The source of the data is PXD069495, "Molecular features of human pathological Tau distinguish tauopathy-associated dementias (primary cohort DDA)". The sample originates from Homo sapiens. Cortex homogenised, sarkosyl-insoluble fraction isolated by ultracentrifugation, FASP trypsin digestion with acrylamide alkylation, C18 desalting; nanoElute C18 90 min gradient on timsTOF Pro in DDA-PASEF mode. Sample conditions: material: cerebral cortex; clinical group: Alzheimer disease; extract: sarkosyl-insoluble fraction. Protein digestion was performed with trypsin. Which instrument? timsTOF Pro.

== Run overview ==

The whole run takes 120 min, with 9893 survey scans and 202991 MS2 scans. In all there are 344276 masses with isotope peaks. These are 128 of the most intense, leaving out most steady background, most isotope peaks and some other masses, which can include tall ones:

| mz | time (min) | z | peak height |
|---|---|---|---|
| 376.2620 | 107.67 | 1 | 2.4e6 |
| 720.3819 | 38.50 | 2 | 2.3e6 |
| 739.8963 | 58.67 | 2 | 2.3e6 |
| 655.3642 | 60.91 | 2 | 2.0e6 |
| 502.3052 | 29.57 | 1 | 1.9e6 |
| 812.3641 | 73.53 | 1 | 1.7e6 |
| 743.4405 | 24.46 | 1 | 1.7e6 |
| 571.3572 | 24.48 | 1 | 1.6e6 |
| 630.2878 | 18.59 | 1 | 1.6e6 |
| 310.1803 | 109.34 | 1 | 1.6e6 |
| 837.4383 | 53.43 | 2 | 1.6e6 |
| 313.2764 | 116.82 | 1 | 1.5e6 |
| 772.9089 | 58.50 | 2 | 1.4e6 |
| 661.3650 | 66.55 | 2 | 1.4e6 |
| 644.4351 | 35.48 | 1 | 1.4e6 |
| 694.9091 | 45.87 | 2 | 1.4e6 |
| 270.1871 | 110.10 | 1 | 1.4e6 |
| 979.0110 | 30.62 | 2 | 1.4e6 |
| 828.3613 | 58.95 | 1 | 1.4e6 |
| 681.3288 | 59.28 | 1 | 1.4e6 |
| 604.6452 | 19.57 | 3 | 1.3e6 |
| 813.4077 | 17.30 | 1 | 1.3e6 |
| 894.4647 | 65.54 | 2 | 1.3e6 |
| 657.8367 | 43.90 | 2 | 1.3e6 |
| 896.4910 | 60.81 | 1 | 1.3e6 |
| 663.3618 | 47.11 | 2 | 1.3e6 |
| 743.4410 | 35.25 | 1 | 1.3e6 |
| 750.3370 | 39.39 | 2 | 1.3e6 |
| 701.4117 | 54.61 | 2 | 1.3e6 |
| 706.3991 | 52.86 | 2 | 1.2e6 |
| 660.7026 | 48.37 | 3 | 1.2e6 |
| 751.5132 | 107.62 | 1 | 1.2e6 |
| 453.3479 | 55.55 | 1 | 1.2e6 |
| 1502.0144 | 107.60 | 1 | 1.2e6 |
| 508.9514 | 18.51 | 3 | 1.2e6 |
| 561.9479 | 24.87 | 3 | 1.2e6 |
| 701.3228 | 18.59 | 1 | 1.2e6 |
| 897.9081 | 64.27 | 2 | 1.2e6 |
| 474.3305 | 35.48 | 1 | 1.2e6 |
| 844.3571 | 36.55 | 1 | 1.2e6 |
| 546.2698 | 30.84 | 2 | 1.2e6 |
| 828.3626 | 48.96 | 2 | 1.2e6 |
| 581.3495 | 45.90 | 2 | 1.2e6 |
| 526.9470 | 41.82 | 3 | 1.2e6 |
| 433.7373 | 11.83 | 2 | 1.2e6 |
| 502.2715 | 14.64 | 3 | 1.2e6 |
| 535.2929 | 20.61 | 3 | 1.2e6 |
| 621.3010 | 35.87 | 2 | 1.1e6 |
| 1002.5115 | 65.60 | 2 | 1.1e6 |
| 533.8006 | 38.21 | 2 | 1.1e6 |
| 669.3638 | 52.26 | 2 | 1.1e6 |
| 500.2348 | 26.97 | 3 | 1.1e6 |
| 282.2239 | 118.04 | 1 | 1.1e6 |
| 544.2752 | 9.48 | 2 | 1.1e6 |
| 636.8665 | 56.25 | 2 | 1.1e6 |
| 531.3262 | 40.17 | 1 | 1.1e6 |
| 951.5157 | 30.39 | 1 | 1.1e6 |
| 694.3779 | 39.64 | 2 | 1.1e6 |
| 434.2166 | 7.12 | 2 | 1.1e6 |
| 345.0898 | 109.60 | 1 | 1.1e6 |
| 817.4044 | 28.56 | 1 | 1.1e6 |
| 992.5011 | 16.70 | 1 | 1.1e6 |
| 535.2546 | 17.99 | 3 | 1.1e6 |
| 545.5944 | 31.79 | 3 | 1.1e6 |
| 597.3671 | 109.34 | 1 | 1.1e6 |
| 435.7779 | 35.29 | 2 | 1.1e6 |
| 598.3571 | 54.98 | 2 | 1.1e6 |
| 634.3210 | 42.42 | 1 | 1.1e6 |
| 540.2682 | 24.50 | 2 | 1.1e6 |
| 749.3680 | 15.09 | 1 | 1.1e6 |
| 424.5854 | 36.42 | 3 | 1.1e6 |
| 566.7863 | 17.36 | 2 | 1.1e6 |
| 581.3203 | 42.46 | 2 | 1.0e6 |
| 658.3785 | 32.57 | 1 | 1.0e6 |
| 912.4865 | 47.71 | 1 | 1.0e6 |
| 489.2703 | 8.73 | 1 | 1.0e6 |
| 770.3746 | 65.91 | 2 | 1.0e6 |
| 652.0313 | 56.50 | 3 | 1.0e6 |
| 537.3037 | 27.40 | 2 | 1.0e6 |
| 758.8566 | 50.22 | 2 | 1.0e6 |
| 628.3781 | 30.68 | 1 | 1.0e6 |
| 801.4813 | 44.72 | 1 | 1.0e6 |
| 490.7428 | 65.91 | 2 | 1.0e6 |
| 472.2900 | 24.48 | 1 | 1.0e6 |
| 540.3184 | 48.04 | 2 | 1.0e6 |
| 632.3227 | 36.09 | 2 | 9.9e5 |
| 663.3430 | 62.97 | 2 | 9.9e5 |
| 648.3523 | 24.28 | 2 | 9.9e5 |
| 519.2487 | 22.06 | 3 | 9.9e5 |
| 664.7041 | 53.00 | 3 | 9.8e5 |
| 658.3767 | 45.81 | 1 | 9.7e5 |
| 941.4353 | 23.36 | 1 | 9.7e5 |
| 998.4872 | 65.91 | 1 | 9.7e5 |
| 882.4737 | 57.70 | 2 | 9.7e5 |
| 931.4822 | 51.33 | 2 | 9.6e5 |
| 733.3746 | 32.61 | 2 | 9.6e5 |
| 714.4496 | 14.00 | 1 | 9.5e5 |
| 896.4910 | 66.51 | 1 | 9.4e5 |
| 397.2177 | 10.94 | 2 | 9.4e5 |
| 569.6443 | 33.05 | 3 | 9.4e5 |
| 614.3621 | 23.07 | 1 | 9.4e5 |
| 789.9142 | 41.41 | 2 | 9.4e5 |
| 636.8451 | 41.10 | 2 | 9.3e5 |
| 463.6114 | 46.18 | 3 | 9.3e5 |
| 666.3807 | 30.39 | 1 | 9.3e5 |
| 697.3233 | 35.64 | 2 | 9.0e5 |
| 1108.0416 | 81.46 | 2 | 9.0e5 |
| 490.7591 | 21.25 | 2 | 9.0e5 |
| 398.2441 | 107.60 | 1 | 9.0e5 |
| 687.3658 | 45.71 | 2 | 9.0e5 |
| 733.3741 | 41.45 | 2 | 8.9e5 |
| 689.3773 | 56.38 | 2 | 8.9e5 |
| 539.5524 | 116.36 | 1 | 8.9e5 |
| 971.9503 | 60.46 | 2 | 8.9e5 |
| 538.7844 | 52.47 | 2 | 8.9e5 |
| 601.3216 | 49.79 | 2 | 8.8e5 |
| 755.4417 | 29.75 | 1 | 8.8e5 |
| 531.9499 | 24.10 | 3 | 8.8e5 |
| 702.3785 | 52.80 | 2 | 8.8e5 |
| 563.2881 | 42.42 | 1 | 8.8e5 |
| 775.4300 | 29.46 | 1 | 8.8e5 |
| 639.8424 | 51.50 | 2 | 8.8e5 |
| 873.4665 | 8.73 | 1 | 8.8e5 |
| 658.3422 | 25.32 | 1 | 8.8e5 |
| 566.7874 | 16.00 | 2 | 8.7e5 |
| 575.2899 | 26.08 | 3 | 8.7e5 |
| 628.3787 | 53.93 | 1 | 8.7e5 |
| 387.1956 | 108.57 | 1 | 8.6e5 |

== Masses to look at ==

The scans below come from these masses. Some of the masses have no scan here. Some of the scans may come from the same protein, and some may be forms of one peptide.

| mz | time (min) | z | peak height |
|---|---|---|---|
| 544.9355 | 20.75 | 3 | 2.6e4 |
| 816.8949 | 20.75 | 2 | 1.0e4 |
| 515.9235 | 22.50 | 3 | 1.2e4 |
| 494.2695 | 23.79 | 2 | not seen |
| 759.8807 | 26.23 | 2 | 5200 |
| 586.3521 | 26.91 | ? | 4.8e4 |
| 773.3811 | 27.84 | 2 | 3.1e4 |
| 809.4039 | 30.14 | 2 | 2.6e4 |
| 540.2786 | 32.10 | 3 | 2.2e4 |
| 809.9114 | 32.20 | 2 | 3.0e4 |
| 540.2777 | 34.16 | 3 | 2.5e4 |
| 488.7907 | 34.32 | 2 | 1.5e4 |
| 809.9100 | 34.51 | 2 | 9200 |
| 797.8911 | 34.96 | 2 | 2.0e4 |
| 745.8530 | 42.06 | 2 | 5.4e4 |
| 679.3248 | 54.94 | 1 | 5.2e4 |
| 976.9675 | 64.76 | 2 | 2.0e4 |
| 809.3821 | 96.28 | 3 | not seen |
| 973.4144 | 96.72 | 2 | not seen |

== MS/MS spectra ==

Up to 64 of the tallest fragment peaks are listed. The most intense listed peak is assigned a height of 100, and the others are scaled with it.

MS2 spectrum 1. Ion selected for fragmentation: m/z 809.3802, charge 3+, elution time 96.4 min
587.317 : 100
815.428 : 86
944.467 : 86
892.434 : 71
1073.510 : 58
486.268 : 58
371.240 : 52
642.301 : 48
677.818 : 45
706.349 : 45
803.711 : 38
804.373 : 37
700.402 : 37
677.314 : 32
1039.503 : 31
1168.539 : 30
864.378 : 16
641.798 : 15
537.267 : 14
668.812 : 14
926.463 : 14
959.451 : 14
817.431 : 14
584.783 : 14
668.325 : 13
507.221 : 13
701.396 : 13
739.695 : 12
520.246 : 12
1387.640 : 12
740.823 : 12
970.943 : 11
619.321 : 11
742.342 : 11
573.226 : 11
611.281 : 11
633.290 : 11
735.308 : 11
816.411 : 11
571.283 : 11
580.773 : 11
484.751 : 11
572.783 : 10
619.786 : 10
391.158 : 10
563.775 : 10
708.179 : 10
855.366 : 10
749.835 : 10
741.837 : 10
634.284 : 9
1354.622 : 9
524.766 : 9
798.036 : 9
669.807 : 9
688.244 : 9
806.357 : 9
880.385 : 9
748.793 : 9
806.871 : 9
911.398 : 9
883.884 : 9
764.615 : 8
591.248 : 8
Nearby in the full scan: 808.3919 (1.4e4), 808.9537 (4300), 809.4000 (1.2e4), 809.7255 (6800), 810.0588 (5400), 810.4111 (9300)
Call: KASAFNSWFENAEEDLTDPVR (very strong)
Protein: Spectrin alpha chain, non-erythrocytic 1 (SPTAN1, Q13813)
Identified fragments:
- y_5, 587.317
- y_7, 815.428
- y_8, 944.467
- b_8, 892.434
- y_9, 1073.510
- y_4, 486.268
- y_3, 371.240
- b_12(2+) iso1, 677.818
- b_7, 706.349
- precursor-NH3(3+), 803.711
- y_6, 700.402
- b_12(2+), 677.314
- b_9, 1039.503
- b_10, 1168.539
- b_11(2+), 641.798
- y_9(2+), 537.267
- b_12-NH3(2+), 668.812
- y_8-H2O, 926.463
- b_10(2+), 584.783
- b_9(2+), 520.246
- y_12, 1387.640
- b_17(2+), 970.943
- b_6, 619.321
- b_13(2+) iso1, 742.342
- b_11-NH3(2+), 633.290
- y_10(2+), 572.783
- y_10-H2O(2+), 563.775
- b_15-NH3(2+), 855.366
- b_13(2+), 741.837
- b_14(2+), 806.357
- b_16-H2O(2+), 911.398

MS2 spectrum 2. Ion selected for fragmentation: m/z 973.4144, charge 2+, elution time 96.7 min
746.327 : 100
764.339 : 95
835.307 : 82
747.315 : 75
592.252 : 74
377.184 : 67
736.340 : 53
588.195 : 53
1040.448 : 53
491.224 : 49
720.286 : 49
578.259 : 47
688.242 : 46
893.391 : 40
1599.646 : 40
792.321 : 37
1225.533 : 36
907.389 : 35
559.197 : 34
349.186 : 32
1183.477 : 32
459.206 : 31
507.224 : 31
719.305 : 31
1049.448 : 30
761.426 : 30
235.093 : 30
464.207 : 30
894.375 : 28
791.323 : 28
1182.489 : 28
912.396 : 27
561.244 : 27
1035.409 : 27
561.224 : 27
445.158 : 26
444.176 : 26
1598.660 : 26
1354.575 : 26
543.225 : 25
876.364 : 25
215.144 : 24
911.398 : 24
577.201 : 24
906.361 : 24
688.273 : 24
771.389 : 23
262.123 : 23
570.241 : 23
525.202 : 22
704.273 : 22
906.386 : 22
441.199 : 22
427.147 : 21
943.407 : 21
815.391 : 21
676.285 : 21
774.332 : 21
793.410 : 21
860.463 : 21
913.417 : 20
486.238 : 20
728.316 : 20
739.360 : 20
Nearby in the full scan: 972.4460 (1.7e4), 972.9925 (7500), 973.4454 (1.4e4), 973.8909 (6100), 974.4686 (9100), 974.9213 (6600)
Call: ASAFNSWFENAEEDLTD (very strong)
Protein: Spectrin alpha chain, non-erythrocytic 1 (SPTAN1, Q13813)
Identified fragments:
- b_7-H2O, 746.327
- b_7, 764.339
- b_7-NH3, 747.315
- y_5, 592.252
- b_4, 377.184
- a_7, 736.340
- b_9, 1040.448
- b_5, 491.224
- b_6, 578.259
- b_8-H2O, 893.391
- y_7, 792.321
- b_11, 1225.533
- a_4, 349.186
- y_2, 235.093
- b_8-NH3, 894.375
- y_10, 1182.489
- b_8 iso1, 912.396
- y_9, 1035.409
- b_6-NH3, 561.224
- AEED internal, 445.158
- ENAE internal, 444.176
- b_14, 1598.660
- b_12, 1354.575
- b_8, 911.398
- y_8, 906.361

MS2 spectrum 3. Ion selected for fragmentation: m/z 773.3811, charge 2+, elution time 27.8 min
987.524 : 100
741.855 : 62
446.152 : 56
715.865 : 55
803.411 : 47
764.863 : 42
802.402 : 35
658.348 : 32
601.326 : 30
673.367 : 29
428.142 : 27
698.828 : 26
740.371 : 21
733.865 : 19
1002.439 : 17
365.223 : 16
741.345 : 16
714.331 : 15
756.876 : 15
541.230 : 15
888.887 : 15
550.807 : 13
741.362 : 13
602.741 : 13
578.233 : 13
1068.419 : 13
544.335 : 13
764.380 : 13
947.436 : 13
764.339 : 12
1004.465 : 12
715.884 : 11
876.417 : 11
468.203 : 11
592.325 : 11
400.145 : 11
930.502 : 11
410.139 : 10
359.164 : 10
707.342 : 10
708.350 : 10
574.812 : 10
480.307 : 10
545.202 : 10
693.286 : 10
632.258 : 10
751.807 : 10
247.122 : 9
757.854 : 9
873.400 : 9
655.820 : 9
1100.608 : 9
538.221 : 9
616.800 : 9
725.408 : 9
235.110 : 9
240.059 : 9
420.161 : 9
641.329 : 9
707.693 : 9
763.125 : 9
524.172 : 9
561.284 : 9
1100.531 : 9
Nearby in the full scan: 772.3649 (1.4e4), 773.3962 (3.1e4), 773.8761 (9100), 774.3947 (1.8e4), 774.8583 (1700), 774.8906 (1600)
Call: DDNTIGKEEIQQR (very strong)
Protein: Spectrin alpha chain, non-erythrocytic 1 (SPTAN1, Q13813)
Identified fragments:
- y_8, 987.524
- b_4, 446.152
- y_12(2+), 715.865
- precursor-NH3(2+), 764.863
- y_6, 802.402
- y_11(2+), 658.348
- y_10(2+), 601.326
- y_5, 673.367
- b_4-H2O, 428.142
- b_9, 1002.439
- b_5-H2O, 541.230
- y_9(2+), 550.807
- precursor-H2O(2+), 764.380
- y_10-H2O(2+), 592.325
- y_7, 930.502
- b_8, 873.400
- y_9, 1100.608

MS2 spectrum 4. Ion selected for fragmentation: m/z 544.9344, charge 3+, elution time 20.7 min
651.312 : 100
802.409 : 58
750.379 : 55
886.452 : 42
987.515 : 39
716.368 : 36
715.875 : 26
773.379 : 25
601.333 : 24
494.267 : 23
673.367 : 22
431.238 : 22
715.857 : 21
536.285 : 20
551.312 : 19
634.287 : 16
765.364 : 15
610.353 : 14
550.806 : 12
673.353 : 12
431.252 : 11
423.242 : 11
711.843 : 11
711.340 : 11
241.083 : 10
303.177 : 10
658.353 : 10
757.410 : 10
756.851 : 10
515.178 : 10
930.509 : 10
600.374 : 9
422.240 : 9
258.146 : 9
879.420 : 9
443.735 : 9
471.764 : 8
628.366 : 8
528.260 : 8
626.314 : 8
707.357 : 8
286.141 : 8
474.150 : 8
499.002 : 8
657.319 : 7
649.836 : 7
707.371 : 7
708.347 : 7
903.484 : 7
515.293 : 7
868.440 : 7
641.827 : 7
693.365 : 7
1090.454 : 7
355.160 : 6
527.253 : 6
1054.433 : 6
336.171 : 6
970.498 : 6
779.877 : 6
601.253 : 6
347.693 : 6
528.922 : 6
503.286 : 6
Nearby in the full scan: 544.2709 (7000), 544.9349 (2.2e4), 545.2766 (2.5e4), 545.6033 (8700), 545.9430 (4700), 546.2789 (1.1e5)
Relative to scan 3, the neutral mass is about 87.03 Da heavier. Recurring here: scan 3's y_5, y_6, y_7, y_8, y_9(2+), y_10(2+), y_11(2+) and y_12(2+).
Call: SDDNTIGKEEIQQR (very strong)
Protein: Spectrin alpha chain, non-erythrocytic 1 (SPTAN1, Q13813)
Identified fragments:
- y_6, 802.409
- y_8, 987.515
- y_13(2+), 773.379
- y_10(2+), 601.333
- y_8(2+), 494.267
- y_5, 673.367
- y_3, 431.238
- y_12(2+), 715.857
- y_9(2+), 550.806
- y_2, 303.177
- y_11(2+), 658.353
- b_5-H2O, 515.178
- y_7, 930.509
- y_12-NH3(2+), 707.357
- y_11-NH3(2+), 649.836
- y_8-NH3, 970.498

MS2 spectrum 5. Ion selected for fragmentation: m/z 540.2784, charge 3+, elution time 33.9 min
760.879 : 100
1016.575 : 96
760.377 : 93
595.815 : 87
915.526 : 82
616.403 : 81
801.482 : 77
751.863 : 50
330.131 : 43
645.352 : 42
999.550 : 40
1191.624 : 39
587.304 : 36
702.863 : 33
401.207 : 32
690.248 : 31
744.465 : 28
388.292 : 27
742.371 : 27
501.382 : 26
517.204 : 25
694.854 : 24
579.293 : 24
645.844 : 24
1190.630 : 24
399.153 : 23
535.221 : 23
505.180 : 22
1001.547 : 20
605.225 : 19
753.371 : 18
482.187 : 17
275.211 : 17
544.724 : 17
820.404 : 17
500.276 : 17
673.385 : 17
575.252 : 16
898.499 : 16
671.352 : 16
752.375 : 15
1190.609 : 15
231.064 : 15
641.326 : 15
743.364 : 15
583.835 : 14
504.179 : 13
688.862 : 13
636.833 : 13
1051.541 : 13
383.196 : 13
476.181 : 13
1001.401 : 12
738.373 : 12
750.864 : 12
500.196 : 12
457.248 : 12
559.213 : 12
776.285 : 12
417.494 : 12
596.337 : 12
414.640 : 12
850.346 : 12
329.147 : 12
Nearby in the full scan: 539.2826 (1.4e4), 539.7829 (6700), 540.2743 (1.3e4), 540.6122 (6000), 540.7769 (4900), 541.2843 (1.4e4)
Call: VN(deam)DVC(pam)TNGQDLIKK (very strong)
Protein: Spectrin alpha chain, non-erythrocytic 1 (SPTAN1, Q13813)
Identified fragments:
- y_13(2+) iso1, 760.879
- y_9, 1016.575
- y_13(2+), 760.377
- y_10(2+), 595.815
- y_8, 915.526
- y_5, 616.403
- y_7, 801.482
- y_13-NH3(2+), 751.863
- b_3, 330.131
- y_11(2+), 645.352
- y_9-NH3, 999.550
- y_10-NH3(2+), 587.304
- y_12(2+), 702.863
- y_6, 744.465
- y_3, 388.292
- y_4, 501.382
- y_10, 1190.630
- y_2, 275.211
- y_9-NH3(2+), 500.276
- y_8-NH3, 898.499
- N(deam)D internal, 231.064
- N(deam)DVC(pam) internal, 504.179
- y_11-NH3(2+), 636.833

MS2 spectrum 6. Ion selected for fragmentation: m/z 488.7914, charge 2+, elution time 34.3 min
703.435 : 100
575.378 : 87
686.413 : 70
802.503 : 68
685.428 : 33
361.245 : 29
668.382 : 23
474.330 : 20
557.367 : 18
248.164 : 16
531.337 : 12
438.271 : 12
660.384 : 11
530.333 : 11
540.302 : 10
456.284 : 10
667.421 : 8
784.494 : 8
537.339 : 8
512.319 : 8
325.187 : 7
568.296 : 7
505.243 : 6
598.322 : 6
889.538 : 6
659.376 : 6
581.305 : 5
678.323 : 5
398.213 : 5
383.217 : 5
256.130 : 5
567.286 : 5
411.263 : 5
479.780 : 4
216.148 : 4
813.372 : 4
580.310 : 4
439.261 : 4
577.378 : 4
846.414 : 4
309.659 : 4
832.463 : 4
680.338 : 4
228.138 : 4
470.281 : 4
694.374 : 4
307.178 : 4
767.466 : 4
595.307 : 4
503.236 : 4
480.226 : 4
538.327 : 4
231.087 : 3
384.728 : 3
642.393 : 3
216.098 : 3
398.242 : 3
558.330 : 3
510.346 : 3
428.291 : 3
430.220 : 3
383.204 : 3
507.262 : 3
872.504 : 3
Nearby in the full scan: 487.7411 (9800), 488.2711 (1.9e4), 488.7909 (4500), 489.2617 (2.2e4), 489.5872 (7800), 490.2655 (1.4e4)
Call: SSVQTLLTK (very strong)
Protein: Spectrin alpha chain, non-erythrocytic 1 (SPTAN1, Q13813)
Identified fragments:
- y_6, 703.435
- y_5, 575.378
- y_6-NH3, 686.413
- y_7, 802.503
- y_6-H2O, 685.428
- y_3, 361.245
- y_4, 474.330
- y_5-H2O, 557.367
- y_2, 248.164
- QTLL internal, 456.284
- y_7-H2O, 784.494
- b_6-H2O, 598.322
- y_8, 889.538
- b_3-H2O, 256.130
- precursor-H2O(2+), 479.780
- y_8-NH3, 872.504

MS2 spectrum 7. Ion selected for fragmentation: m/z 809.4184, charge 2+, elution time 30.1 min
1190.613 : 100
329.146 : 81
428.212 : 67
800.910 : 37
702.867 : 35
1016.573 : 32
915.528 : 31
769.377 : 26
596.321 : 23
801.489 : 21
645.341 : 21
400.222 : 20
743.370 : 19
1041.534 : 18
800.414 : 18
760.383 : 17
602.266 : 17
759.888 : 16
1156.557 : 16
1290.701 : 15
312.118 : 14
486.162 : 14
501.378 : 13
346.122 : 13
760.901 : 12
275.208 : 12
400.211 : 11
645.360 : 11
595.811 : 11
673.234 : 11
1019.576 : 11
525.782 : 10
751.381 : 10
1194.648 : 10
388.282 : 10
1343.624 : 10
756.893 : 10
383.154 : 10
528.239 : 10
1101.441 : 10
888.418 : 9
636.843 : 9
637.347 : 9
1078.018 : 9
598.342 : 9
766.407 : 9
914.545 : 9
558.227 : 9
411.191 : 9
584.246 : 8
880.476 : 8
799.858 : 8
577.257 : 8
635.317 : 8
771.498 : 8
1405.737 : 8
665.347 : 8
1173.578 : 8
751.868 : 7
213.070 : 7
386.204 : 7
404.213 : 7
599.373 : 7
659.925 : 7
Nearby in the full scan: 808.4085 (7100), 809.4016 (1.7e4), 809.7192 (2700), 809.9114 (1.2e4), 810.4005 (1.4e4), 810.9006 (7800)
Against scan 5, this peptide measures about 0.99 Da lighter. Shared peaks include that scan's y_4, y_7, y_8, y_9, y_10, y_10(2+), y_11(2+) and y_12(2+). Shifted by that mass, divided by the ion's charge: scan 5's b_3 to 329.146, y_13(2+) to 759.888.
Call: VNDVC(pam)TNGQDLIKK (very strong)
Protein: Spectrin alpha chain, non-erythrocytic 1 (SPTAN1, Q13813)
Identified fragments:
- y_10, 1190.613
- b_3, 329.146
- b_4, 428.212
- precursor-NH3(2+), 800.910
- y_12(2+), 702.867
- y_9, 1016.573
- y_8, 915.528
- y_7, 801.489
- y_11(2+), 645.341
- a_4, 400.222
- precursor-H2O(2+), 800.414
- y_13(2+) iso1, 760.383
- b_5, 602.266
- y_13(2+), 759.888
- b_3-NH3, 312.118
- y_4, 501.378
- y_2, 275.208
- y_10(2+), 595.811
- y_13-NH3(2+), 751.381
- b_12, 1343.624
- y_11-NH3(2+), 636.843
- y_11-NH3(2+) iso1, 637.347
- b_4-NH3, 411.191
- b_5-H2O, 584.246
- y_10-NH3, 1173.578
- y_5-NH3, 599.373

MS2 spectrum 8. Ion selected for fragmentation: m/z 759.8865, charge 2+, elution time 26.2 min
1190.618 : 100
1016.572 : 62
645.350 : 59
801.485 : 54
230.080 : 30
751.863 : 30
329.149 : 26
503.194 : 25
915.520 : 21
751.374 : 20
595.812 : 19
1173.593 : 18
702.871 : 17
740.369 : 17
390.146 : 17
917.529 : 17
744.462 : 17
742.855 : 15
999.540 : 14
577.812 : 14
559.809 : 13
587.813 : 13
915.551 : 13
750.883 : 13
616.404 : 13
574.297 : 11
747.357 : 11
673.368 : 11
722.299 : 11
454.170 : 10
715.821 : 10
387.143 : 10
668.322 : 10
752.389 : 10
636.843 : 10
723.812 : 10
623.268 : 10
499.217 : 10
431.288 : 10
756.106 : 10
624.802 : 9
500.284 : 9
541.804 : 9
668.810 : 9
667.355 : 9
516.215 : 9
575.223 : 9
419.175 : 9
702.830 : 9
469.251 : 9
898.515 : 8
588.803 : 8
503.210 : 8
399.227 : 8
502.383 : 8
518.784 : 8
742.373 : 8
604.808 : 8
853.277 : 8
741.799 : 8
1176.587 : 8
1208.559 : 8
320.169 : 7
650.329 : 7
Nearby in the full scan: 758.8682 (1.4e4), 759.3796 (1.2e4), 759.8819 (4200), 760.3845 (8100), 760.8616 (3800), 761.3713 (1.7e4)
Relative to scan 7, the neutral mass is about 99.06 Da lighter. The peaks in common include that scan's y_7, y_8, y_9, y_10, y_10(2+), y_11(2+) and y_12(2+). Shifted by that mass: that scan's b_3 to 230.080 (b_2 here), b_4 to 329.149 (b_3 here), b_5 to 503.194 (b_4 here).
Call: NDVC(pam)TNGQDLIKK (very strong)
Protein: Spectrin alpha chain, non-erythrocytic 1 (SPTAN1, Q13813)
Identified fragments:
- y_10, 1190.618
- y_9, 1016.572
- y_11(2+), 645.350
- y_7, 801.485
- b_2, 230.080
- b_3, 329.149
- b_4, 503.194
- y_8, 915.520
- precursor-NH3(2+), 751.374
- y_10(2+), 595.812
- y_10-NH3, 1173.593
- y_12(2+), 702.871
- C(pam)TN internal, 390.146
- y_6, 744.462
- y_9-NH3, 999.540
- precursor-H2O(2+), 750.883
- y_5, 616.404
- y_11-NH3(2+), 636.843
- y_9-NH3(2+), 500.284
- y_8-NH3, 898.515

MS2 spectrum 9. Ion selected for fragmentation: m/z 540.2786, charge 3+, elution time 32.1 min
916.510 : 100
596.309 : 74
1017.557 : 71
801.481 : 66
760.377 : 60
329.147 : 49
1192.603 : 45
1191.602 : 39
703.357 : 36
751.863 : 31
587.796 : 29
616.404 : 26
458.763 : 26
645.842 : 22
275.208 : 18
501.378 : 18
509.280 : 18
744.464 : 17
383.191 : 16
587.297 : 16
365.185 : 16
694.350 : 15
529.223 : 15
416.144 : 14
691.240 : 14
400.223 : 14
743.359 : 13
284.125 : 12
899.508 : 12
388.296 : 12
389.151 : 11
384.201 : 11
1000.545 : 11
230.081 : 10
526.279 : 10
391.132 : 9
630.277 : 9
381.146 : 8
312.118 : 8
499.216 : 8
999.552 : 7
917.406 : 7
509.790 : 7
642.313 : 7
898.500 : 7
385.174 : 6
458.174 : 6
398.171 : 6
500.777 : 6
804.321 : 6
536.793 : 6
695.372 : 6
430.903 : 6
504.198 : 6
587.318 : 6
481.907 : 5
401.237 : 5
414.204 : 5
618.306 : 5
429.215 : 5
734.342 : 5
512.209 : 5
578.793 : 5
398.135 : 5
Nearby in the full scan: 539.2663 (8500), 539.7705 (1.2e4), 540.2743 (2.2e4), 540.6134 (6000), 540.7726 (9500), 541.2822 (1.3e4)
The same precursor as scan 5, but 2 min earlier. A modification may sit on another residue here, which would move the fragments between the two sites. Shared peaks include that scan's y_2, y_3, y_4, y_5, y_6, y_7 and y_13(2+).
Call: VNDVC(pam)TN(deam)GQDLIKK (very strong)
Protein: Spectrin alpha chain, non-erythrocytic 1 (SPTAN1, Q13813)
Identified fragments:
- y_8, 916.510
- y_10(2+), 596.309
- y_9, 1017.557
- y_7, 801.481
- y_13(2+), 760.377
- b_3, 329.147
- y_10 iso1, 1192.603
- y_10, 1191.602
- y_12(2+), 703.357
- y_13-NH3(2+), 751.863
- y_10-NH3(2+), 587.796
- y_5, 616.404
- y_8(2+), 458.763
- y_11(2+), 645.842
- y_2, 275.208
- y_4, 501.378
- y_9(2+), 509.280
- y_6, 744.464
- y_10-H2O(2+), 587.297
- y_12-H2O(2+), 694.350
- N(deam)GQD internal, 416.144
- y_3, 388.296
- DVC(pam) internal, 389.151
- y_9-NH3, 1000.545
- C(pam)TN(deam) internal, 391.132
- b_3-NH3, 312.118
- y_9-H2O, 999.552
- y_8-H2O, 898.500
- y_9-NH3(2+), 500.777

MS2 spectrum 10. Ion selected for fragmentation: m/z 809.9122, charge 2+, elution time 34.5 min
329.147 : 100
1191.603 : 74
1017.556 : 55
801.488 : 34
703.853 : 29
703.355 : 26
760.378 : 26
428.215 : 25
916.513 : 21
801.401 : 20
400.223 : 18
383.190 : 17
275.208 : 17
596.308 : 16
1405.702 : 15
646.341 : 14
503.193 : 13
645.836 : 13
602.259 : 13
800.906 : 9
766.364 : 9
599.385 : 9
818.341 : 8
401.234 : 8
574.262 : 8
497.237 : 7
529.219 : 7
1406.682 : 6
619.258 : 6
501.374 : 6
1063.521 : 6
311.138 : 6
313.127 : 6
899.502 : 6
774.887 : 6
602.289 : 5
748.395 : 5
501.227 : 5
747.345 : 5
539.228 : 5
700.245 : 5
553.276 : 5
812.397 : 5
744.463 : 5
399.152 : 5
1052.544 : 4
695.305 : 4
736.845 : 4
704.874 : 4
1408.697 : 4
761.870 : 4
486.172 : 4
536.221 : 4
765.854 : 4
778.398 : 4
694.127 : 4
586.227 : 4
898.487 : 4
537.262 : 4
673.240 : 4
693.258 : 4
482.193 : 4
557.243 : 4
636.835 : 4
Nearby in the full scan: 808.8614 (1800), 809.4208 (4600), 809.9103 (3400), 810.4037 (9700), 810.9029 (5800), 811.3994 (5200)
Same neutral mass as scan 5, at another charge. A modification may sit on another residue here, which would move the fragments between the two sites. Shared peaks include that scan's y_2, y_4, y_6, y_7 and y_13(2+).
Call: VNDVC(pam)TN(deam)GQDLIKK (very strong)
Protein: Spectrin alpha chain, non-erythrocytic 1 (SPTAN1, Q13813)
Identified fragments:
- b_3, 329.147
- y_10, 1191.603
- y_9, 1017.556
- y_7, 801.488
- y_12(2+) iso1, 703.853
- y_12(2+), 703.355
- y_13(2+), 760.378
- b_4, 428.215
- y_8, 916.513
- precursor-NH3(2+), 801.401
- a_4, 400.223
- y_2, 275.208
- y_10(2+), 596.308
- y_12, 1405.702
- y_11(2+) iso1, 646.341
- NDVC(pam) internal, 503.193
- y_11(2+), 645.836
- b_5, 602.259
- precursor-H2O(2+), 800.906
- y_5-NH3, 599.385
- b_7, 818.341
- y_4, 501.374
- b_3-H2O, 311.138
- y_6, 744.463
- b_13(2+), 736.845
- y_8-H2O, 898.487
- y_11-H2O(2+), 636.835

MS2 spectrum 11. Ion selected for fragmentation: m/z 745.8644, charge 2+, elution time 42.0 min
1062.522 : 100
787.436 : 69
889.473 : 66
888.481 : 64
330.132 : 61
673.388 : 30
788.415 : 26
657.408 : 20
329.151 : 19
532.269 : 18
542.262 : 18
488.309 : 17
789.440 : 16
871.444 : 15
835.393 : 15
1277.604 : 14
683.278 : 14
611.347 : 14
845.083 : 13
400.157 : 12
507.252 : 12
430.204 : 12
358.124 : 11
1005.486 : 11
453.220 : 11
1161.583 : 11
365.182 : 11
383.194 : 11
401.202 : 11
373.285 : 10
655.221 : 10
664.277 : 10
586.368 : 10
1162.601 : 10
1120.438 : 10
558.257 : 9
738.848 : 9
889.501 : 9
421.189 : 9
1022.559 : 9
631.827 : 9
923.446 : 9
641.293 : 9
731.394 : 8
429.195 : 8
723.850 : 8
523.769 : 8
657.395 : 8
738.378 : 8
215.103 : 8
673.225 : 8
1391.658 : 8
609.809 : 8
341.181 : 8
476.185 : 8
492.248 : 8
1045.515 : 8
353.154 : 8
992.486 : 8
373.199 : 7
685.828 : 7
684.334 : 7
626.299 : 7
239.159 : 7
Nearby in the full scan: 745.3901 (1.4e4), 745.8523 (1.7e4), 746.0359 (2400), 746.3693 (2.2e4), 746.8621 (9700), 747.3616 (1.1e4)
Compared with scan 5, this peptide measures about 128.10 Da lighter. Recurring here: scan 5's b_3. Moved by the same mass: that scan's y_4 to 373.285 (y_3 here), y_5 to 488.309 (y_4 here), y_7 to 673.388 (y_6 here), y_8 to 787.436 (y_7 here), y_9 to 888.481 (y_8 here).
Call: VN(deam)DVC(pam)TNGQDLIK (strong)
Protein: Spectrin alpha chain, non-erythrocytic 1 (SPTAN1, Q13813)
Identified fragments:
- y_9, 1062.522
- y_7, 787.436
- y_8, 888.481
- b_3, 330.132
- y_6, 673.388
- y_4, 488.309
- y_8-NH3, 871.444
- y_10, 1161.583
- a_4, 401.202
- y_3, 373.285
- b_4, 429.195
- b_2, 215.103
- y_12, 1391.658
- y_9-NH3, 1045.515

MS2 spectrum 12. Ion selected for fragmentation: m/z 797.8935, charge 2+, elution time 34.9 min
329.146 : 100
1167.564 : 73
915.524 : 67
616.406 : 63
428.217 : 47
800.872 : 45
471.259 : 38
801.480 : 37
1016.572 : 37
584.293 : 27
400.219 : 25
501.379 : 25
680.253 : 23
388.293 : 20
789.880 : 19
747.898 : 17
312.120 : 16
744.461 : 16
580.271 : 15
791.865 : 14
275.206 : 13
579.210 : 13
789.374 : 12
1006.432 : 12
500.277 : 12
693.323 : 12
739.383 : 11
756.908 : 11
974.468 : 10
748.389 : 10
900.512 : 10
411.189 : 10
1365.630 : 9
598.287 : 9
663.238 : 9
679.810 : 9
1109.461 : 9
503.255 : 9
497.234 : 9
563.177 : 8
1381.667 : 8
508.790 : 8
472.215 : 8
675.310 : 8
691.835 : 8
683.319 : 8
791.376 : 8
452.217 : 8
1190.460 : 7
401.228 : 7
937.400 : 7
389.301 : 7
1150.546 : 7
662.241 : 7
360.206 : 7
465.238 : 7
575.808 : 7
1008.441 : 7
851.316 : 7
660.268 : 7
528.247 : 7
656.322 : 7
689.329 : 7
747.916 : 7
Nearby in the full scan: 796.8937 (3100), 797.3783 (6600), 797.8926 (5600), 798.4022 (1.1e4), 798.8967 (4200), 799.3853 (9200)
Compared with scan 7, this peptide measures about 23.05 Da lighter. The peaks in common include that scan's b_3, b_4, y_2, y_4, y_7, y_8 and y_9. Shifted by that mass, divided by the ion's charge: scan 7's b_5 to 579.210, y_10 to 1167.564, y_10(2+) to 584.293.
Call: VNDVC(triox)TNGQDLIKK (strong)
Protein: Spectrin alpha chain, non-erythrocytic 1 (SPTAN1, Q13813)
Identified fragments:
- b_3, 329.146
- y_10, 1167.564
- y_8, 915.524
- y_5, 616.406
- b_4, 428.217
- y_7, 801.480
- y_9, 1016.572
- y_10(2+), 584.293
- a_4, 400.219
- y_4, 501.379
- b_6, 680.253
- y_3, 388.293
- precursor-NH3(2+) iso1, 789.880
- b_3-NH3, 312.120
- y_6, 744.461
- y_2, 275.206
- b_5, 579.210
- precursor-NH3(2+), 789.374
- y_9-NH3(2+), 500.277
- b_4-NH3, 411.189
- b_6-NH3, 663.238
- y_12, 1381.667
- y_9(2+), 508.790
- b_11-NH3, 1190.460
- y_10-NH3, 1150.546
- b_6-H2O, 662.241
- b_8, 851.316

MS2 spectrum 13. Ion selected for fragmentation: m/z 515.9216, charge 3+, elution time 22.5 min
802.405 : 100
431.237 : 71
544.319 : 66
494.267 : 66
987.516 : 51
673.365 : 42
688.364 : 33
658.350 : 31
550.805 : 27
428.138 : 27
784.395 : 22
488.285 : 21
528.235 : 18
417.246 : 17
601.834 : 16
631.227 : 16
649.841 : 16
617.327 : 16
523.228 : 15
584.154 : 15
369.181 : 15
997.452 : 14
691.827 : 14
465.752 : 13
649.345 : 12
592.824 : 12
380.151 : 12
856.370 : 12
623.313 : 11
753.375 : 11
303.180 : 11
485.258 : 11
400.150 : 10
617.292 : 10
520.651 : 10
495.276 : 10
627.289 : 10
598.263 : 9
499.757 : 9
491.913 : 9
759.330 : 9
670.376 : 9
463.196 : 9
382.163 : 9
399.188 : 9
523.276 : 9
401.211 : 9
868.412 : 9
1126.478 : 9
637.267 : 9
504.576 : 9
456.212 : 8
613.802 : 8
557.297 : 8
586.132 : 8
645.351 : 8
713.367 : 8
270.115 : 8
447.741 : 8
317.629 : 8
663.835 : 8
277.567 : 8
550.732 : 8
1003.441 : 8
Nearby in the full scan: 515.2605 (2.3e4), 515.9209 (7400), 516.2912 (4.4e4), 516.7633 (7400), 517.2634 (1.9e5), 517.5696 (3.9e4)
The same neutral mass as scan 3, at another charge, but 5 min earlier. The peaks in common include scan 3's y_5, y_6, y_8, y_9(2+) and y_11(2+).
Call: DDNTIGKEEIQQR (very strong)
Protein: Spectrin alpha chain, non-erythrocytic 1 (SPTAN1, Q13813)
Identified fragments:
- y_6, 802.405
- y_3, 431.237
- y_4, 544.319
- y_8(2+), 494.267
- y_8, 987.516
- y_5, 673.365
- y_11(2+), 658.350
- y_9(2+), 550.805
- b_4-H2O, 428.138
- y_6-H2O, 784.395
- y_11-NH3(2+), 649.841
- y_7(2+), 465.752
- y_11-H2O(2+), 649.345
- y_10-NH3(2+), 592.824
- b_8-NH3, 856.370
- y_2, 303.180
- y_8-H2O(2+), 485.258

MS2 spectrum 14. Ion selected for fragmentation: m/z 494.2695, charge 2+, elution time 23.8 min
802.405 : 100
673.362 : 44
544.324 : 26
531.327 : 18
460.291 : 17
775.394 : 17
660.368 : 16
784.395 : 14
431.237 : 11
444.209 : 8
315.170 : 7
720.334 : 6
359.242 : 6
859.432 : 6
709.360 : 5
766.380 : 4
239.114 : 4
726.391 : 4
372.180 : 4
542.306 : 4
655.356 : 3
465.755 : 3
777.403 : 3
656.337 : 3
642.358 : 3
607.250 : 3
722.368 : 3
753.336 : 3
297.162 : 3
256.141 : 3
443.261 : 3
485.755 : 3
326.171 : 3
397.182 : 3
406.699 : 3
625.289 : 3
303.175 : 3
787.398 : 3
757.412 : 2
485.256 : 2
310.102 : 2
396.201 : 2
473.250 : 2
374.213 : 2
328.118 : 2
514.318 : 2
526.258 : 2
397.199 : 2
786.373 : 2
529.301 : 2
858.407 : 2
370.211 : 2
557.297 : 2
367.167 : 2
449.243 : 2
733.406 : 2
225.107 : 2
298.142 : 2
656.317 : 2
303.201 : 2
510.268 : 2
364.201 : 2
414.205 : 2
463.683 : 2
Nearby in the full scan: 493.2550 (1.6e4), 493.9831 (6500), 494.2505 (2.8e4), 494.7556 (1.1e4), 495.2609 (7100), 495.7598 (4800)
Against scan 13, this peptide measures about 558.22 Da lighter. Recurring here: scan 13's y_2, y_3, y_4, y_5, y_6 and y_7(2+).
Call: GKEEIQQR (very strong)
Protein: Spectrin alpha chain, non-erythrocytic 1 (SPTAN1, Q13813)
Identified fragments:
- y_6, 802.405
- y_5, 673.362
- y_4, 544.324
- y_6-H2O, 784.395
- y_3, 431.237
- b_4, 444.209
- b_3, 315.170
- EEI internal, 372.180
- y_5-H2O, 655.356
- y_7(2+), 465.755
- y_5-NH3, 656.337
- b_3-H2O, 297.162
- precursor-NH3(2+), 485.755
- y_2, 303.175
- precursor-H2O(2+), 485.256
- a_5, 529.301
- IQQ internal, 370.211
- b_5, 557.297
- b_3-NH3, 298.142
- y_3-NH3, 414.205

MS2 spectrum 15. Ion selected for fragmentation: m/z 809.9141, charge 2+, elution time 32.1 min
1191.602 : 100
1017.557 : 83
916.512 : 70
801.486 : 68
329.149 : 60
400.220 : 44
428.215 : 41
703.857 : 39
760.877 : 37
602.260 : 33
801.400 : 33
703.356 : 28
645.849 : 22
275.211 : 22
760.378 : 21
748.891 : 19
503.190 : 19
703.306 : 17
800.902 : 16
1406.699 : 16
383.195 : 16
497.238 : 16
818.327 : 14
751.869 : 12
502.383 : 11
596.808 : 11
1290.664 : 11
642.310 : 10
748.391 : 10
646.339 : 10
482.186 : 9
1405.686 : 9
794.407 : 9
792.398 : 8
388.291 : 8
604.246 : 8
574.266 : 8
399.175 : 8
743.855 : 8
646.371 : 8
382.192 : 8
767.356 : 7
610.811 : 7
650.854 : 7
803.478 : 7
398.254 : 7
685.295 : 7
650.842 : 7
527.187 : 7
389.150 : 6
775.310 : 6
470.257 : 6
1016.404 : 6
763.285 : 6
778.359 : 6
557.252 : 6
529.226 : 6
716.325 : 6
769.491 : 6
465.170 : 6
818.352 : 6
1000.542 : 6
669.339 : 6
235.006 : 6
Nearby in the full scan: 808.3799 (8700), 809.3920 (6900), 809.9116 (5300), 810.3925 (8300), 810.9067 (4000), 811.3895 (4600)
Same neutral mass as scan 5, at another charge, but 2 min earlier. A modification may sit on another residue here, which would move the fragments between the two sites. The peaks in common include that scan's y_2, y_3, y_7 and y_13(2+).
Call: VNDVC(pam)TN(deam)GQDLIKK (very strong)
Protein: Spectrin alpha chain, non-erythrocytic 1 (SPTAN1, Q13813)
Identified fragments:
- y_10, 1191.602
- y_9, 1017.557
- y_8, 916.512
- y_7, 801.486
- b_3, 329.149
- a_4, 400.220
- b_4, 428.215
- y_12(2+) iso1, 703.857
- y_13(2+) iso1, 760.877
- b_5, 602.260
- precursor-NH3(2+), 801.400
- y_12(2+), 703.356
- y_11(2+), 645.849
- y_2, 275.211
- y_13(2+), 760.378
- NDVC(pam) internal, 503.190
- b_6, 703.306
- precursor-H2O(2+), 800.902
- y_12 iso1, 1406.699
- b_7, 818.327
- y_13-NH3(2+), 751.869
- y_11, 1290.664
- y_12, 1405.686
- y_3, 388.291
- a_5, 574.266
- b_6-H2O, 685.295
- DVC(pam) internal, 389.150
- QDLI internal, 470.257
- y_9-NH3, 1000.542

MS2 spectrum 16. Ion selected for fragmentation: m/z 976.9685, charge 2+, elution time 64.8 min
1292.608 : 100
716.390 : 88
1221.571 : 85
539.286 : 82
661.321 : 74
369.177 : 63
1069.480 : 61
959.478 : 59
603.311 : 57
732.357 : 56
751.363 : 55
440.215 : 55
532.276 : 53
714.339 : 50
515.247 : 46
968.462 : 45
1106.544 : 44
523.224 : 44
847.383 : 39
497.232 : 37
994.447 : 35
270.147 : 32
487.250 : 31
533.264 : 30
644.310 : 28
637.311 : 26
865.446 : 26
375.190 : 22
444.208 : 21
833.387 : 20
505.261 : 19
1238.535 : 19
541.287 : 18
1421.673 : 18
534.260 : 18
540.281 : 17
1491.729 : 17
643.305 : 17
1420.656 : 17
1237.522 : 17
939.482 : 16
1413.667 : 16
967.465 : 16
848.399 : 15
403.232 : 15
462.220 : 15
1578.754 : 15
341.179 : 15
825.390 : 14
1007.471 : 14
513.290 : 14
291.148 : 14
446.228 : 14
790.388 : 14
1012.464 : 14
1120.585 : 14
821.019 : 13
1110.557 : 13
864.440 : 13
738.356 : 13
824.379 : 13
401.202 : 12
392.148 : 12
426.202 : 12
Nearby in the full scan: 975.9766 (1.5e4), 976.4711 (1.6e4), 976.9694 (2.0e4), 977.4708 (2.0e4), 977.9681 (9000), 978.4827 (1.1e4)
Call: SSLSSAQADFNQ(deam)LAELDR (weak); SSLSSAQADFN(deam)QLAELDR (weak)
Localization is not certain.
Protein: Spectrin alpha chain, non-erythrocytic 1 (SPTAN1, Q13813)
Identified fragments for the leading candidate:
- y_11, 1292.608
- y_6, 716.390
- y_10, 1221.571
- b_7, 661.321
- y_8, 959.478
- y_5, 603.311
- b_8, 732.357
- y_4, 532.276
- b_8-H2O, 714.339
- b_6-H2O, 515.247
- precursor-NH3(2+), 968.462
- y_9, 1106.544
- b_9, 847.383
- b_10, 994.447
- b_3-H2O, 270.147
- b_6, 533.264
- b_4, 375.190
- b_5-H2O, 444.208
- y_15(2+), 833.387
- a_6, 505.261
- b_12 iso1, 1238.535
- b_14, 1421.673
- y_13, 1491.729
- b_7-H2O, 643.305
- y_12, 1420.656
- b_12, 1237.522
- y_3, 403.232
- b_5, 462.220
- y_14, 1578.754
- y_15-H2O(2+), 824.379

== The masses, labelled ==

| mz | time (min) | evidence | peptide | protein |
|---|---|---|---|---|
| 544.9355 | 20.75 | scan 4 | SDDNTIGKEEIQQR | SPTAN1 |
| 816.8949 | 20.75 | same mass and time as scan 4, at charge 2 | SDDNTIGKEEIQQR | SPTAN1 |
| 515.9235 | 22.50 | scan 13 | DDNTIGKEEIQQR | SPTAN1 |
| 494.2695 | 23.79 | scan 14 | GKEEIQQR | SPTAN1 |
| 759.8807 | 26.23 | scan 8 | NDVC(pam)TNGQDLIKK | SPTAN1 |
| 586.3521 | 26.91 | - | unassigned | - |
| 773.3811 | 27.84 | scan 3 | DDNTIGKEEIQQR | SPTAN1 |
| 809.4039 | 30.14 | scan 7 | VNDVC(pam)TNGQDLIKK | SPTAN1 |
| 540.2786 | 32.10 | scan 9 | VNDVC(pam)TN(deam)GQDLIKK | SPTAN1 |
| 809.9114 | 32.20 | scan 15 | VNDVC(pam)TN(deam)GQDLIKK | SPTAN1 |
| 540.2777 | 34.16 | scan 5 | VN(deam)DVC(pam)TNGQDLIKK | SPTAN1 |
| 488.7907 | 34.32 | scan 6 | SSVQTLLTK | SPTAN1 |
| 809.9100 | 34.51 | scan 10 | VNDVC(pam)TN(deam)GQDLIKK | SPTAN1 |
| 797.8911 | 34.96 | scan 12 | VNDVC(triox)TNGQDLIKK | SPTAN1 |
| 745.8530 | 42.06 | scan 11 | VN(deam)DVC(pam)TNGQDLIK | SPTAN1 |
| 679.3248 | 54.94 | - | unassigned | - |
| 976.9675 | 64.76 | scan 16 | SSLSSAQADFNQ(deam)LAELDR (site uncertain) | SPTAN1 |
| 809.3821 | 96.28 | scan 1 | KASAFNSWFENAEEDLTDPVR | SPTAN1 |
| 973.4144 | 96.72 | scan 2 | ASAFNSWFENAEEDLTD | SPTAN1 |

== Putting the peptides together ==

- Scans 1, 2, 3, 4, 5, 6, 7, 8, 9, 10, 11, 12, 13, 14, 15 and 16: 10 peptides of Spectrin alpha chain, non-erythrocytic 1 (SPTAN1, Q13813). These scans cover residues 1831-1844, 1926-1939, 2009-2017, 2099-2119 and 2138-2155 of its 2472 residues.